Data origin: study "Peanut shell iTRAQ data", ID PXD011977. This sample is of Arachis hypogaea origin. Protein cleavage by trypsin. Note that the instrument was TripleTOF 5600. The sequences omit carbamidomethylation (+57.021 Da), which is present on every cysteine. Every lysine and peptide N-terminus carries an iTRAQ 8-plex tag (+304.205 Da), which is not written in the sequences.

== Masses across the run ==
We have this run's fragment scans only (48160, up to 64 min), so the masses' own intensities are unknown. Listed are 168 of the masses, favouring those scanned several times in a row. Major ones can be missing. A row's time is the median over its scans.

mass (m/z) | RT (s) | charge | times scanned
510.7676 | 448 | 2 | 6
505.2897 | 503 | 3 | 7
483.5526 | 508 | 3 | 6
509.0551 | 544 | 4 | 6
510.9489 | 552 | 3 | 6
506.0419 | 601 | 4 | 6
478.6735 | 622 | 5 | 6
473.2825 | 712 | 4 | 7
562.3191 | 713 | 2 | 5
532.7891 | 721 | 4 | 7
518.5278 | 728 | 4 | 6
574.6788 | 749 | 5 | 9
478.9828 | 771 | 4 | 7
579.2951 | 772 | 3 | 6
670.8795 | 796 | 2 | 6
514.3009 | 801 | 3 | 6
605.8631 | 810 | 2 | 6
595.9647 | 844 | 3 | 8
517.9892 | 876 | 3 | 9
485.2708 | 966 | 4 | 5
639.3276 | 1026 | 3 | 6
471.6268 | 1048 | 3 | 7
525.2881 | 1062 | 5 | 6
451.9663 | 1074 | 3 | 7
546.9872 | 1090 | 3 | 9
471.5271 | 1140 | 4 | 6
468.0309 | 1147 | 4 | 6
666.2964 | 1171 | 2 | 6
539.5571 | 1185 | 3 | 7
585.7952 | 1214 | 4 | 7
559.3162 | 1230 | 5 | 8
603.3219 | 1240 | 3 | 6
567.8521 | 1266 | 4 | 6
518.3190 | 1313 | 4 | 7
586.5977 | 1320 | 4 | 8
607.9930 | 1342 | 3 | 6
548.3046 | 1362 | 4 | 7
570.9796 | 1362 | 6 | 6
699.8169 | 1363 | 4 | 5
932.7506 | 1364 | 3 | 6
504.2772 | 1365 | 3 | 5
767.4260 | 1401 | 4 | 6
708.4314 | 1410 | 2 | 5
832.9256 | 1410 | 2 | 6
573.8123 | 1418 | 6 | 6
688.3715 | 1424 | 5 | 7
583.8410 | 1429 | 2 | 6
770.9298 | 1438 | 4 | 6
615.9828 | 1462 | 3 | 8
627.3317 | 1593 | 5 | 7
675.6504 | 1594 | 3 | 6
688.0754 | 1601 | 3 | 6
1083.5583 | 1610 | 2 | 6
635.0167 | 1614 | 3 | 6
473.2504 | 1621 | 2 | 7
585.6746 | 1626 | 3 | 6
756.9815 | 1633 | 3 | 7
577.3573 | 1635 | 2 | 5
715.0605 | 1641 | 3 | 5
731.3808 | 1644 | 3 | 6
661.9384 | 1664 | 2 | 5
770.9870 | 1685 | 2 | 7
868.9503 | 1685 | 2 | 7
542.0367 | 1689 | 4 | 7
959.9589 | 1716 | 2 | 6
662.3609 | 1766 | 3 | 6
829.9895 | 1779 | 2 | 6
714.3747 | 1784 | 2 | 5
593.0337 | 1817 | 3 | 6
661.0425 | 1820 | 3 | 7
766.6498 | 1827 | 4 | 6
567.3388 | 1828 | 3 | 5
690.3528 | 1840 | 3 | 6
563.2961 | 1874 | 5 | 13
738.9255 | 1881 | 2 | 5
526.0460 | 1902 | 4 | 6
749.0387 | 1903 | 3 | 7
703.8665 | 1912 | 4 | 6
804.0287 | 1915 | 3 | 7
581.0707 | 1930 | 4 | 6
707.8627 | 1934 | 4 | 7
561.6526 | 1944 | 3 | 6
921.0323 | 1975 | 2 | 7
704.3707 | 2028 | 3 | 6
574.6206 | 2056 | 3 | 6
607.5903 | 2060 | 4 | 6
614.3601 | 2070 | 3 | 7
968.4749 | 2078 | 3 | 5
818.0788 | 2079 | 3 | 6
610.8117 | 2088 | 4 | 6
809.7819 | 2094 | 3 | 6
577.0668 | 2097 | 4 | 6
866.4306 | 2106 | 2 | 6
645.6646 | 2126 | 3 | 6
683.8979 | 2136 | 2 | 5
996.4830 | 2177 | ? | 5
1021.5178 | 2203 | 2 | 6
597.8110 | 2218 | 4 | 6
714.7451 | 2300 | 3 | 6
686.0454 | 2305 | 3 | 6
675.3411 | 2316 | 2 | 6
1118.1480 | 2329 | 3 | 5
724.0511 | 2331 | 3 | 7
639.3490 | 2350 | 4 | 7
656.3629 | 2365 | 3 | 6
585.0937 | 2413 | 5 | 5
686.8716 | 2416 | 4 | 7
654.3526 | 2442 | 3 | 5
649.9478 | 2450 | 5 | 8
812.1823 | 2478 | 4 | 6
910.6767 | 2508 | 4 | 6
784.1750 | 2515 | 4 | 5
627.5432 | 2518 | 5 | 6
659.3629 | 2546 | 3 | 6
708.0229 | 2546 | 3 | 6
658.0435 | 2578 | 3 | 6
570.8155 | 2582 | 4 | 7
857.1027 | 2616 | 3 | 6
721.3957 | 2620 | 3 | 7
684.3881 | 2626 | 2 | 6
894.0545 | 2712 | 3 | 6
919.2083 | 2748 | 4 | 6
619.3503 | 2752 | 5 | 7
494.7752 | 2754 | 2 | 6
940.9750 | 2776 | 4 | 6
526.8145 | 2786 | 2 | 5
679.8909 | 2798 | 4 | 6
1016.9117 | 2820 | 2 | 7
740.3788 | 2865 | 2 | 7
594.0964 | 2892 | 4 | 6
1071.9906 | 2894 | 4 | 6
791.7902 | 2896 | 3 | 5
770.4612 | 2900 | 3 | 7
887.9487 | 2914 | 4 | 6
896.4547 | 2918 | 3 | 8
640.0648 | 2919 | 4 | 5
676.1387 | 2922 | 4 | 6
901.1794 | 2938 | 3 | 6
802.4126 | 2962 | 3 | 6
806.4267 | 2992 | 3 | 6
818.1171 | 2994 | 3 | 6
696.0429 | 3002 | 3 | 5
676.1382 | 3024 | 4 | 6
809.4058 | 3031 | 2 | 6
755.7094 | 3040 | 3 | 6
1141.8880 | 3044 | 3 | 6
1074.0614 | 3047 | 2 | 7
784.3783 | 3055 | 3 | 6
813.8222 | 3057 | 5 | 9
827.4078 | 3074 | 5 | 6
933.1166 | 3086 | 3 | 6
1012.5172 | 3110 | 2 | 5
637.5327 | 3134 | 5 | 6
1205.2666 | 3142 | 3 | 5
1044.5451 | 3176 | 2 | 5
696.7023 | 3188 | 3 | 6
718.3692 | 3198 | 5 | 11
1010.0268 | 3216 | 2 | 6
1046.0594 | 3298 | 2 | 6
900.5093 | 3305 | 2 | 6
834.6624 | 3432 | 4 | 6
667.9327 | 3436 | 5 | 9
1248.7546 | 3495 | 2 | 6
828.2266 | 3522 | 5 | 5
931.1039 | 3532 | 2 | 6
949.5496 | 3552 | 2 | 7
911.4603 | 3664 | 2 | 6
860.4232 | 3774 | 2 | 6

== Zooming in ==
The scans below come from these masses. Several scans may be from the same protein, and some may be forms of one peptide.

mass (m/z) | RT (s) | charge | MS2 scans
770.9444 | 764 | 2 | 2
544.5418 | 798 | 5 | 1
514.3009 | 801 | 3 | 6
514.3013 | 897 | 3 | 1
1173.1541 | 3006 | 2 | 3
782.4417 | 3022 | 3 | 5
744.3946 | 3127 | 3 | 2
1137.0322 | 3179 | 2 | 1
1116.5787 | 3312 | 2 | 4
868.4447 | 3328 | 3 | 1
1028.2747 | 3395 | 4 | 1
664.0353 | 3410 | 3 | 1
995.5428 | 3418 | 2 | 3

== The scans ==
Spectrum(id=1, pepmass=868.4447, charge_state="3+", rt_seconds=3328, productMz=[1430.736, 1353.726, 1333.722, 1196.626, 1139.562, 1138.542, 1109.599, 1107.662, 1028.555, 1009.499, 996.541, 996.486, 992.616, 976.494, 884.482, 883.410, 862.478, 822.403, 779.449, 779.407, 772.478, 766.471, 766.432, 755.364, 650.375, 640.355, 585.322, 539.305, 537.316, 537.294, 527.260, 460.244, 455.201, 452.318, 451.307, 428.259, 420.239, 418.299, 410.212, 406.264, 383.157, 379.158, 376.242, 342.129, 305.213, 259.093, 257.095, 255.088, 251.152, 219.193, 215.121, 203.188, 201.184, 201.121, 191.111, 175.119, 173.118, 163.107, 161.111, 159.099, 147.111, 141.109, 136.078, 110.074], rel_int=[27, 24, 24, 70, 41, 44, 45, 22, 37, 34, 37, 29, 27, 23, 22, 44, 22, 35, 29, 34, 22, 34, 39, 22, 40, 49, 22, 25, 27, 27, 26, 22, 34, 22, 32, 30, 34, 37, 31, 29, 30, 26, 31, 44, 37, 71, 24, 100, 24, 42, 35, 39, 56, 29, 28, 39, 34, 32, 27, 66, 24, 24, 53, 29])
Peak annotations: {"y1 +R": 175.119, "y4 +HSQ": 527.260, "y5 +L": 640.355, "y6 +D": 755.364, "y8 +LQ": 996.541, "y9 +I": 1109.599, "y10 +S": 1196.626, "b1 +T": 406.264, "b2 +M": 537.294, "b3 +L": 650.375, "b4 +E": 779.407, "b6 +TE": 1009.499, "b7 +E": 1138.542, "b5-H2O": 862.478}
Candidates:
1) TMLETEELGVSILQDLHSQR, probability 0.99
Protein: Vesicle transport v-SNARE N-terminal domain-containing protein (Ahy_A10g047610, A0A445B322)

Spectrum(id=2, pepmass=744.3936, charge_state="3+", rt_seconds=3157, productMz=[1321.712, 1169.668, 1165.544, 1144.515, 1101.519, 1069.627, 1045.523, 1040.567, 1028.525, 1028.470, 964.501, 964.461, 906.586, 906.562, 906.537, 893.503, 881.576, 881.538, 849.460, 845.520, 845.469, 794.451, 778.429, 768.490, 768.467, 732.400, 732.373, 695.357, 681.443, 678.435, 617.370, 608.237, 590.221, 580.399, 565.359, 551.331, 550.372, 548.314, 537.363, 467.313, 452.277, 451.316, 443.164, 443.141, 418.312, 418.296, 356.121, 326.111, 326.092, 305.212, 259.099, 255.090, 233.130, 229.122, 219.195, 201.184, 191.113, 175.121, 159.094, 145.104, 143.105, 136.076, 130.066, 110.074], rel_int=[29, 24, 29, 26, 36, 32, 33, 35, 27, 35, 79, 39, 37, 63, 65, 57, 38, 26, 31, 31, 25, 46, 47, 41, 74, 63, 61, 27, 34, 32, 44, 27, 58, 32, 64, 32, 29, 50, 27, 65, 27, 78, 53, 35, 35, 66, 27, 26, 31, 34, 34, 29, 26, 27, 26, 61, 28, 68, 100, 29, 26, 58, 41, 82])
Peak annotations: {"y1 +R": 175.121, "y5": 617.370, "b1 +F": 452.277, "b5": 794.451, "b6 +V": 893.503, "b7 +F": 1040.567, "y11-NH3": 1321.712}
Candidates:
1) FVADGVFFAELNEVLTR, probability 0.90
Protein: 40S ribosomal protein S3 (Ahy_A01g001693, A0A0A6ZDX8)

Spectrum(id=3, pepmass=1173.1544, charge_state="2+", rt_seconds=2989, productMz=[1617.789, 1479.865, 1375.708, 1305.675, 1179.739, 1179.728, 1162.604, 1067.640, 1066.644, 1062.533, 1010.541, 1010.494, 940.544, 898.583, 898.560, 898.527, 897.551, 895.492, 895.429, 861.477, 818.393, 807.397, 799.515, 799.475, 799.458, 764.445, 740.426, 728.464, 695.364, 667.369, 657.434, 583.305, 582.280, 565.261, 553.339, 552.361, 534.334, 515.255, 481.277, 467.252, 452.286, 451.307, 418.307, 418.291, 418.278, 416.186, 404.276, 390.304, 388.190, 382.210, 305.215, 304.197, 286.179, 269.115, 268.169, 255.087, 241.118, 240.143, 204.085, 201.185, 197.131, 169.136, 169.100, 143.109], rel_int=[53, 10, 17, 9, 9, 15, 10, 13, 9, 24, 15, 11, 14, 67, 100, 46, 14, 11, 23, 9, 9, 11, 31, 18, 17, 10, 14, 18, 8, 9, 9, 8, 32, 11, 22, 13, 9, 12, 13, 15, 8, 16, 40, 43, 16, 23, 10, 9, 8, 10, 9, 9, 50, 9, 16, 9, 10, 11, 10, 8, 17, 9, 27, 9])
Peak annotations: {"y3 +PVA": 286.179, "y6 +PAV": 553.339, "b1 +I": 418.291, "b4 +PAA": 657.434, "b5 +A": 728.464, "b7 +AV": 898.560, "b9 +PA": 1066.644, "b10 +L": 1179.739, "b13 +AND": 1479.865, "y3-H2O": 268.169, "a1": 390.304, "int. PAAAA": 382.210, "int. PAAAAV": 481.277, "tag ion": 305.215}
Candidates:
1) IPAAAAVPALANDIEAPAVPVA, probability 0.90
Protein: a variant or close relative of 40S ribosomal protein S3 (Ahy_A01g001693, A0A0A6ZDX8)

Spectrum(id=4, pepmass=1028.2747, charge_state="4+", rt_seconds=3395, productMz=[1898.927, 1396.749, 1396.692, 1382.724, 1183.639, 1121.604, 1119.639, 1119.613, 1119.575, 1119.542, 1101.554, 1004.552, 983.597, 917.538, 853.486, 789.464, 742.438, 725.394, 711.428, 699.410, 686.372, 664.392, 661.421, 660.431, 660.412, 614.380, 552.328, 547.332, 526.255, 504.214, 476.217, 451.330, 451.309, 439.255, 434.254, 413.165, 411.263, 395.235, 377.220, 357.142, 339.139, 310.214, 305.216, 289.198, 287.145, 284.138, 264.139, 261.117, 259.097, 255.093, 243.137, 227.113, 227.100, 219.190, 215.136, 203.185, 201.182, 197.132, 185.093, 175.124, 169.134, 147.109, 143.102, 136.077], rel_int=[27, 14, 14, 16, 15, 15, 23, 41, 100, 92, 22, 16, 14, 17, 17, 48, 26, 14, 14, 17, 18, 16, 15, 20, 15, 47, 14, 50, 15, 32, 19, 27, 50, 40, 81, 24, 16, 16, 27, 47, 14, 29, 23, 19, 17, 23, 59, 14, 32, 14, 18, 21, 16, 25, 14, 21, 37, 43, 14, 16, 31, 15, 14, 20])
Peak annotations: {"y2 +YK": 614.380, "y3 +Q": 742.438, "y5 +IQ": 983.597, "y14": 1898.927, "b1 +E": 434.254, "b2 +I": 547.332, "b3 +L": 660.431, "b4 +E": 789.464, "b5 +Q": 917.538, "b6 +S": 1004.552, "b7 +D": 1119.575, "y4-NH3": 853.486, "b7-H2O": 1101.554, "b10-H2O": 1382.724, "int. IPV": 310.214, "int. PSGD": 357.142, "int. PEGE": 413.165, "int. PVLE": 439.255, "int. PVLELF": 699.410, "imm. Y": 136.077}
Candidates:
1) EILEQSDPPSIPVLELFPSGDFPEGEIQQYK, probability 0.90
Protein: Methionine aminopeptidase 2 (Ahy_B04g069006, A0A444ZBD3)

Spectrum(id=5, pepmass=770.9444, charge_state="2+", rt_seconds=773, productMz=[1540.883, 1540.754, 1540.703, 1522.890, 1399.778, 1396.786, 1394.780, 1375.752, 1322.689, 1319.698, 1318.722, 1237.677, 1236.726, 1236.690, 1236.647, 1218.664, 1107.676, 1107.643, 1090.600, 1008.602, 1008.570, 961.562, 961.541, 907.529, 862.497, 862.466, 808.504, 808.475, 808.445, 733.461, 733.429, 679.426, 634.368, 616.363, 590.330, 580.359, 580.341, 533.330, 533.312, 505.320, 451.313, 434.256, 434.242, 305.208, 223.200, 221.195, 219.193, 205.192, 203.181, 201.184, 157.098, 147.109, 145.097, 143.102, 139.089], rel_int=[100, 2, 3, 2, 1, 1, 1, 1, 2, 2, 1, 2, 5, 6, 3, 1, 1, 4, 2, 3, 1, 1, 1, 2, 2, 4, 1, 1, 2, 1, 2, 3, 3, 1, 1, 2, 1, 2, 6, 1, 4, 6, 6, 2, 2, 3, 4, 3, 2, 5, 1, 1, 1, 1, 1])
Peak annotations: {"y1 +K": 451.313, "y2 +E": 580.359, "y3 +V": 679.426, "y4 +E": 808.475, "y5 +V": 907.529, "y6 +T": 1008.602, "y7 +V": 1107.643, "b1 +E": 434.256, "b2 +V": 533.330, "b3 +T": 634.368, "b4 +V": 733.429, "b5 +E": 862.497, "b6 +V": 961.541, "b7 +E": 1090.600, "b3-H2O": 616.363, "a2": 505.320}
Candidates:
1) EVTVEVEK, probability 0.99
Protein: adenylate kinase (Ahy_A01g002415, A0A445ER63)

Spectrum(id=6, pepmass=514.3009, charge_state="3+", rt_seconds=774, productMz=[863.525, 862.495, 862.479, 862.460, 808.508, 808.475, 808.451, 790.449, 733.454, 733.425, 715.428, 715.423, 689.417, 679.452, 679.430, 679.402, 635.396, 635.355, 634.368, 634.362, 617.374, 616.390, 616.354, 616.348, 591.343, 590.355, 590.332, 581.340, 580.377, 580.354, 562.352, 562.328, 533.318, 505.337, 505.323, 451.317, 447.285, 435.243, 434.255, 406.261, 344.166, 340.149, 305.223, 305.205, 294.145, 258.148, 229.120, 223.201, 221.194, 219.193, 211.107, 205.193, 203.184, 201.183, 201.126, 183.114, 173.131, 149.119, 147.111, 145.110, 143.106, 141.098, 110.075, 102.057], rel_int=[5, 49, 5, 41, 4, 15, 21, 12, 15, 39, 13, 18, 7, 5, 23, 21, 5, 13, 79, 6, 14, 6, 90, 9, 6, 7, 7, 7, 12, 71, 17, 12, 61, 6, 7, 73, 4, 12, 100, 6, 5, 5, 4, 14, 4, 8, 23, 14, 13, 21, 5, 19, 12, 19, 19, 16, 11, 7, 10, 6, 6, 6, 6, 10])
Same neutral mass as scan 5, at another charge and at about the same time. Shared peaks include that scan's b1, b2, b3, b5, y1, y2, y3 and y4.
Peak annotations: {"y1 +K": 451.317, "y2 +E": 580.354, "y3 +V": 679.430, "y4 +E": 808.475, "b1 +E": 434.255, "b2 +V": 533.318, "b3 +T": 634.368, "b4 +V": 733.454, "b5 +E": 862.479, "y2-H2O": 562.352, "y4-H2O": 790.449, "b3-H2O": 616.354, "b4-H2O": 715.428, "a1": 406.261, "a2": 505.323, "int. VE-H2O": 211.107, "int. VE": 229.120}
Candidates:
1) EVTVEVEK, probability 0.99
Protein: adenylate kinase (Ahy_A01g002415, A0A445ER63)

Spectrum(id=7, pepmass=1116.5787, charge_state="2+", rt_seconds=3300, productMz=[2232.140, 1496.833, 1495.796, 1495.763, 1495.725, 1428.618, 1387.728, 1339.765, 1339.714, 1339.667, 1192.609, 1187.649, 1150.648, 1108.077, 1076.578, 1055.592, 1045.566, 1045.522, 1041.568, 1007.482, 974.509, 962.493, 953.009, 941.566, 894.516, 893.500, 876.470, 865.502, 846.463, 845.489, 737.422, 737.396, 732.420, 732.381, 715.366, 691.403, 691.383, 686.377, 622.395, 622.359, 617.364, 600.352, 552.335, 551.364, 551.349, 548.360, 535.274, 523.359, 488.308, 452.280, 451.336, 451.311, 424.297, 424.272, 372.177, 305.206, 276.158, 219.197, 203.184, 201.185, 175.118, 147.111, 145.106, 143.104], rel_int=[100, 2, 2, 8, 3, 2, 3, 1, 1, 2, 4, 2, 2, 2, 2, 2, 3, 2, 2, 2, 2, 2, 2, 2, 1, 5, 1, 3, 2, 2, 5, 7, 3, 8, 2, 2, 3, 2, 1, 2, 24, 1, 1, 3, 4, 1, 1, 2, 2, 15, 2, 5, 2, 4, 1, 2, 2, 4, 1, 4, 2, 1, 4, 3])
Compared with scan 2, the neutral mass is about 0.98 Da heavier. The peaks in common include that scan's b1, b6, y1 and y5.
Peak annotations: {"y1 +R": 175.118, "y5": 617.364, "y6 +N[Deamidated]": 732.381, "y7 +L": 845.489, "y8 +E": 974.509, "y9 +A": 1045.566, "y10 +F": 1192.609, "y11 +F": 1339.667, "y13 +GV": 1495.763, "b1 +F": 452.280, "b2 +V": 551.349, "b3 +A": 622.395, "b4 +D": 737.422, "b6 +GV": 893.500, "b8 +FF": 1187.649, "b10 +AE": 1387.728, "y6-NH3": 715.366, "a2": 523.359, "a6": 865.502, "parent-NH3++": 1108.077}
Candidates:
1) FVADGVFFAELN[Deamidated]EVLTR, probability 0.99
Protein: 40S ribosomal protein S3 (Ahy_A01g001693, A0A0A6ZDX8)

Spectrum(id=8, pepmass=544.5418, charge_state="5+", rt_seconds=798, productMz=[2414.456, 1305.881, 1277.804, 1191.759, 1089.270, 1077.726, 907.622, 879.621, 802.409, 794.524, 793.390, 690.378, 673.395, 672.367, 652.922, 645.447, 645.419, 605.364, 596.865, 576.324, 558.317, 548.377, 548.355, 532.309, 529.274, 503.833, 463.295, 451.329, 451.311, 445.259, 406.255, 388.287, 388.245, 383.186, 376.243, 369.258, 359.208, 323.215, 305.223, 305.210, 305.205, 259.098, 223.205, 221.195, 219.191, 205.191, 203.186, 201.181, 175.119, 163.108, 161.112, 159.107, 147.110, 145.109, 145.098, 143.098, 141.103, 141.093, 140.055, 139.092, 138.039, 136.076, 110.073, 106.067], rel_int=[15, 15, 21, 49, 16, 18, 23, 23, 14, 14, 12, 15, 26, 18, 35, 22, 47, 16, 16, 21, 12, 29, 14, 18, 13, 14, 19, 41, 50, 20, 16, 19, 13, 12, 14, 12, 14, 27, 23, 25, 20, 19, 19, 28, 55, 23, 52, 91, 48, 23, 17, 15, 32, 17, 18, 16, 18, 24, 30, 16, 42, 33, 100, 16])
Peak annotations: {"y1 +K": 451.311, "y2 +P": 548.377, "y3 +P": 645.419, "y3++": 323.215, "y6 +AEK": 1277.804, "b1++ +K": 369.258, "b2 +G": 794.524, "b3 +I": 907.622, "b5 +VA": 1077.726, "b6 +N": 1191.759, "b7++ +L": 652.922, "a3": 879.621, "imm. H": 110.073, "tag ion": 305.210}
Candidates:
1) KGIVANLHAEKPPK, probability 0.99
Protein: adenylate kinase (Ahy_A01g002415, A0A445ER63)

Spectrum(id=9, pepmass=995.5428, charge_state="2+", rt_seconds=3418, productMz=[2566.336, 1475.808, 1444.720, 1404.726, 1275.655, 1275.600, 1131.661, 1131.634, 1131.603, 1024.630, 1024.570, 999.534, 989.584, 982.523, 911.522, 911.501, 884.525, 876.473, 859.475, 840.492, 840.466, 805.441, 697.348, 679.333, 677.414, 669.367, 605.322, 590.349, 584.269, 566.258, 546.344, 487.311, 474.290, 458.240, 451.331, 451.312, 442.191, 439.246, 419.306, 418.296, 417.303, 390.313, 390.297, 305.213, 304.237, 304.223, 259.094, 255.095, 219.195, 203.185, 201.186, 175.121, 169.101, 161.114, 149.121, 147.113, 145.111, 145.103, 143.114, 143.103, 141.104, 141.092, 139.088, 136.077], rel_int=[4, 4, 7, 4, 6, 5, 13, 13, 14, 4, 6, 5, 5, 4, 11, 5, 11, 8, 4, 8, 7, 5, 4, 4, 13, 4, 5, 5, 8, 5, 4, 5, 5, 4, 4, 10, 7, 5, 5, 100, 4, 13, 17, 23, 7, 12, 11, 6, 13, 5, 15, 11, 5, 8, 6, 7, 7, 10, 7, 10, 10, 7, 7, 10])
Peak annotations: {"y1 +R": 175.121, "y4 +MWI": 605.322, "y6 +SL": 805.441, "y7 +A": 876.473, "y10 +AAL": 1131.634, "y13 +ASD": 1404.726, "b1 +L": 418.296, "b6": 859.475, "a1": 390.297, "int. PAASD": 442.191, "tag ion": 305.213}
Candidates:
1) LPAASDAALASLMWIR, probability 0.99
Protein: Alpha/beta hydrolase fold-3 domain-containing protein (Ahy_A06g030031, A0A445CUY6)

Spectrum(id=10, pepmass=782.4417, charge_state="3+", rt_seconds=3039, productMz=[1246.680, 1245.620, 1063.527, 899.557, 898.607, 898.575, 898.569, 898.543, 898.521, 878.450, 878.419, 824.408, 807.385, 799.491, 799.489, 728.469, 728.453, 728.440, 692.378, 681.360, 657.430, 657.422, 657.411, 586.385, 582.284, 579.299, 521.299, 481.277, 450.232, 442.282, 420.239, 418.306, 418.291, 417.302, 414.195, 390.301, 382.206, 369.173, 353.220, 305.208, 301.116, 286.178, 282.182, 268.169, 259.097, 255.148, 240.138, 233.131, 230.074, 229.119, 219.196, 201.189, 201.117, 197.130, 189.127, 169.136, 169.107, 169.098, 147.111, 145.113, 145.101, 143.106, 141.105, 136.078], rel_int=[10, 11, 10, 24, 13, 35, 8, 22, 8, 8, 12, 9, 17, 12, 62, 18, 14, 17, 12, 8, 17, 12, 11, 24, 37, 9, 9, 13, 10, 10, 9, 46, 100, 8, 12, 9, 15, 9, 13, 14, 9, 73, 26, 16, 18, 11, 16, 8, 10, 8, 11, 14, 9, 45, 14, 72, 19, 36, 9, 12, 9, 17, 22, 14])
Same neutral mass as scan 3, at another charge. Recurring here: scan 3's b1, b4, b5, b7 and y3.
Peak annotations: {"y2 +VA": 189.127, "y3 +P": 286.178, "b1 +I": 418.291, "b3 +PA": 586.385, "b4 +A": 657.422, "b5 +A": 728.453, "b6 +A": 799.491, "b7 +V": 898.569, "a1": 390.301, "int. PAL": 282.182, "int. AND": 301.116, "int. PALA": 353.220, "int. EAPA": 369.173, "int. PAAAA": 382.206, "int. LAND": 414.195, "int. PAAAAV": 481.277, "int. PALAND": 582.284}
Candidates:
1) IPAAAAVPALANDIEAPAVPVA, probability 0.90
Protein: a variant or close relative of 40S ribosomal protein S3 (Ahy_A01g001693, A0A0A6ZDX8)

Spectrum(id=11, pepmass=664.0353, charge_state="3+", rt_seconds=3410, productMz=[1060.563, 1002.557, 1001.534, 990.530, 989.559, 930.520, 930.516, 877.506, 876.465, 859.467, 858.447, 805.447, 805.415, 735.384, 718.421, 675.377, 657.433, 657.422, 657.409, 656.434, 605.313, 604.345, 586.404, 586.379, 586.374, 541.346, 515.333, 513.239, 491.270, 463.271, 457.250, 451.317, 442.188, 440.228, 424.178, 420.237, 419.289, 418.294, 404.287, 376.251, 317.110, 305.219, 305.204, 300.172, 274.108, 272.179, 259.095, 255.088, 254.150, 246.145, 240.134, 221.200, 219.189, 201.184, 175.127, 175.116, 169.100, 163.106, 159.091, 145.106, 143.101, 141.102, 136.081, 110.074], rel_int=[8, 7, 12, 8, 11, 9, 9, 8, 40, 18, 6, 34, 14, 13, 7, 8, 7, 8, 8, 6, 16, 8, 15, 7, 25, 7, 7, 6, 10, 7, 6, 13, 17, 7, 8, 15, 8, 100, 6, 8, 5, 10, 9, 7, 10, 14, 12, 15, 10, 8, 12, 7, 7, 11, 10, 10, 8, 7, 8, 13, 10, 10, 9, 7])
Same neutral mass as scan 9, in a different charge state and at about the same time. The peaks in common include scan 9's b1, b6, y1, y4, y6 and y7.
Peak annotations: {"y1 +R": 175.116, "y4 +MWI": 605.313, "y5 +L": 718.421, "y6 +S": 805.447, "y7 +A": 876.465, "y8 +L": 989.559, "b1 +L": 418.294, "b3 +PA": 586.379, "b4 +A": 657.422, "b6 +SD": 859.467, "b7 +A": 930.520, "b8 +A": 1001.534, "y3-NH3": 457.250, "y7-H2O": 858.447, "int. PAA": 240.134, "int. PAASD": 442.188, "imm. W": 159.091}
Candidates:
1) LPAASDAALASLMWIR, probability 0.99
Protein: Alpha/beta hydrolase fold-3 domain-containing protein (Ahy_A06g030031, A0A445CUY6)

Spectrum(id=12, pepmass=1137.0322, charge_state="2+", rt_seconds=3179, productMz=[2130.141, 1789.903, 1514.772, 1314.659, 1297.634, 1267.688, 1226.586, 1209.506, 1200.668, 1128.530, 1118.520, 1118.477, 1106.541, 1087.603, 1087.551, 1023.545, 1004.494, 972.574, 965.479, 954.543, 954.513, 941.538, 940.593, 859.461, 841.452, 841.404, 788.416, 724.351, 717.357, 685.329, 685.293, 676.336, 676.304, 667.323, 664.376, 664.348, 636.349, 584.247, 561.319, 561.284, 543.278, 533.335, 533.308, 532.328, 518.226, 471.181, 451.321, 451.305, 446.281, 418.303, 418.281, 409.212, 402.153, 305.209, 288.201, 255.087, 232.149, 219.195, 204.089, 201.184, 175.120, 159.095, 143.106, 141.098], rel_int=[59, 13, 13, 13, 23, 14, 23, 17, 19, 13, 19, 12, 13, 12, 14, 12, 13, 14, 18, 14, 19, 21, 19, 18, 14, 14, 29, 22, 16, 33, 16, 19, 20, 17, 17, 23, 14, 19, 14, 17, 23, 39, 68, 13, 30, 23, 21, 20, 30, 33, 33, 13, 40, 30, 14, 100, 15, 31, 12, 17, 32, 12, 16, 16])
Peak annotations: {"y1 +R": 175.120, "y2 +L": 288.201, "y4 +SA": 446.281, "y6 +DD": 676.336, "y10": 1209.506, "b1 +L": 418.303, "b2 +D": 533.335, "b3 +M": 664.376, "parent-NH3++": 1128.530, "imm. W": 159.095}
Candidates:
1) LDMPGFVWTMDDDSALR, probability 0.85
2) anything else, probability 0.15
Protein: F-box domain-containing protein (Ahy_A02g006006, A0A445E932)

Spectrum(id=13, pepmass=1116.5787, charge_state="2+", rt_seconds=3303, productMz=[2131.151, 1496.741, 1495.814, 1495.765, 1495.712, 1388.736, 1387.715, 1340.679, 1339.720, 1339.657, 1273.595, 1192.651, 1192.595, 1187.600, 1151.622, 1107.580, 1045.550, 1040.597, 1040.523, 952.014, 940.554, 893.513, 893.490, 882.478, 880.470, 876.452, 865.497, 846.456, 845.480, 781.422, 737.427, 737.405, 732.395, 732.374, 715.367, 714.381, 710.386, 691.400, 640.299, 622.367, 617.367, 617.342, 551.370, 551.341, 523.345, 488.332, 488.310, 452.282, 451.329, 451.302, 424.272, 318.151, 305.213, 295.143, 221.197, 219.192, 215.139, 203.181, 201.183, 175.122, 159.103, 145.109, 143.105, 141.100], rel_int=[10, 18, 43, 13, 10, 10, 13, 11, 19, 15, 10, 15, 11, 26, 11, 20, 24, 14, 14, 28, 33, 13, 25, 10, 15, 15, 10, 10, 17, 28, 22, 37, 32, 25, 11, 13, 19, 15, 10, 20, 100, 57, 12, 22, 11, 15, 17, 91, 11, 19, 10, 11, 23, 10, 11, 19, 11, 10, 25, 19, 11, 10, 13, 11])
The same precursor as scan 7 and at about the same time. Shared peaks include scan 7's b6, b10, y1, y5, y6, y7, y9 and y13.
Peak annotations: {"y1 +R": 175.122, "y4 +VLT": 488.310, "y5 +E": 617.367, "y6 +N[Deamidated]": 732.395, "y7 +L": 845.480, "y9 +AE": 1045.550, "y13": 1495.765, "b1 +F": 452.282, "b2 +V": 551.341, "b4 +AD": 737.405, "b6 +GV": 893.513, "b10": 1387.715, "y6-H2O": 714.381, "y6-NH3": 715.367, "a2": 523.345, "parent-H2O++": 1107.580, "tag ion": 305.213}
Candidates:
1) FVADGVFFAELN[Deamidated]EVLTR, probability 0.98
Protein: 40S ribosomal protein S3 (Ahy_A01g001693, A0A0A6ZDX8)

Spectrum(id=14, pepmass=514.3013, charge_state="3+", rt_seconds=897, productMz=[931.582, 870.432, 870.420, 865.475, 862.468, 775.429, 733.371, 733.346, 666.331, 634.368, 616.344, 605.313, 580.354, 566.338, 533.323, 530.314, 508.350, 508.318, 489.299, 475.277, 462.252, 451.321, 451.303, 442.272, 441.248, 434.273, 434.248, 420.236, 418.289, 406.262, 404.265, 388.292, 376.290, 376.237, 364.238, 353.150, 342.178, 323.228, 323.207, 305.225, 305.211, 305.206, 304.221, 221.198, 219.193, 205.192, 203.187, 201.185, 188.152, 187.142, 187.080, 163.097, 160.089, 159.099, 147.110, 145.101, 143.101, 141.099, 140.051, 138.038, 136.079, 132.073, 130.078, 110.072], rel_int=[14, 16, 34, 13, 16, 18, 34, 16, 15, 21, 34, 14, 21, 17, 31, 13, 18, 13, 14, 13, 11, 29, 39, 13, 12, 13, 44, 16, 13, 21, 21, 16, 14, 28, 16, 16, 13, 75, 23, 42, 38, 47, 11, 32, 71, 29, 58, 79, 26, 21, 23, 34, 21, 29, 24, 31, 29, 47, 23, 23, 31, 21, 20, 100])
The same precursor as scan 6, but 2 min later. Recurring here: scan 6's b1, b2, b3, b5, y1 and y2.
Peak annotations: {"y1 +K": 451.321, "y2 +E": 580.354, "b1 +E": 434.248, "b2 +V": 533.323, "b3 +T": 634.368, "b5 +VE": 862.468, "b3-H2O": 616.344, "a1": 406.262, "tag ion": 305.211}
Candidates:
1) EVTVEVEK, probability 0.90
Protein: adenylate kinase (Ahy_A01g002415, A0A445ER63)

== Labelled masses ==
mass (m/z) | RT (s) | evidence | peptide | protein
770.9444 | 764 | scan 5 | EVTVEVEK | adenylate kinase (A0A445ER63)
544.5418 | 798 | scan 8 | KGIVANLHAEKPPK | adenylate kinase (A0A445ER63)
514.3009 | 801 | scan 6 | EVTVEVEK | adenylate kinase (A0A445ER63)
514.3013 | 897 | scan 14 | EVTVEVEK | adenylate kinase (A0A445ER63)
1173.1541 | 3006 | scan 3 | IPAAAAVPALANDIEAPAVPVA | a variant or close relative of 40S ribosomal protein S3 (A0A0A6ZDX8)
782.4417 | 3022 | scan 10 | IPAAAAVPALANDIEAPAVPVA | a variant or close relative of 40S ribosomal protein S3 (A0A0A6ZDX8)
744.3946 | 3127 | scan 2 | FVADGVFFAELNEVLTR | 40S ribosomal protein S3 (A0A0A6ZDX8)
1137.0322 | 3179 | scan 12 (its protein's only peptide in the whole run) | LDMPGFVWTMDDDSALR | F-box domain-containing protein (A0A445E932) (rests on one peptide)
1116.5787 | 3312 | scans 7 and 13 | FVADGVFFAELN[Deamidated]EVLTR | 40S ribosomal protein S3 (A0A0A6ZDX8)
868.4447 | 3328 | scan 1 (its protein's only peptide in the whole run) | TMLETEELGVSILQDLHSQR | Vesicle transport v-SNARE N-terminal domain-containing protein (A0A445B322) (rests on one peptide)
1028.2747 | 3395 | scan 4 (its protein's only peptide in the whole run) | EILEQSDPPSIPVLELFPSGDFPEGEIQQYK | Methionine aminopeptidase 2 (A0A444ZBD3) (rests on one peptide)
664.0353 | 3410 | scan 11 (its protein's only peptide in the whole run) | LPAASDAALASLMWIR | Alpha/beta hydrolase fold-3 domain-containing protein (A0A445CUY6) (rests on one peptide)
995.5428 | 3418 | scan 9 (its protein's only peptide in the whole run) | LPAASDAALASLMWIR | Alpha/beta hydrolase fold-3 domain-containing protein (A0A445CUY6) (rests on one peptide)

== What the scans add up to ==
- Scans 2, 3, 7, 10 and 13: 2 peptides of 40S ribosomal protein S3 (Ahy_A01g001693, A0A0A6ZDX8) or of its close relatives.
- Scans 5, 6, 8 and 14: 2 peptides of adenylate kinase (Ahy_A01g002415, A0A445ER63). These scans cover residues 222-243 of its 247 residues.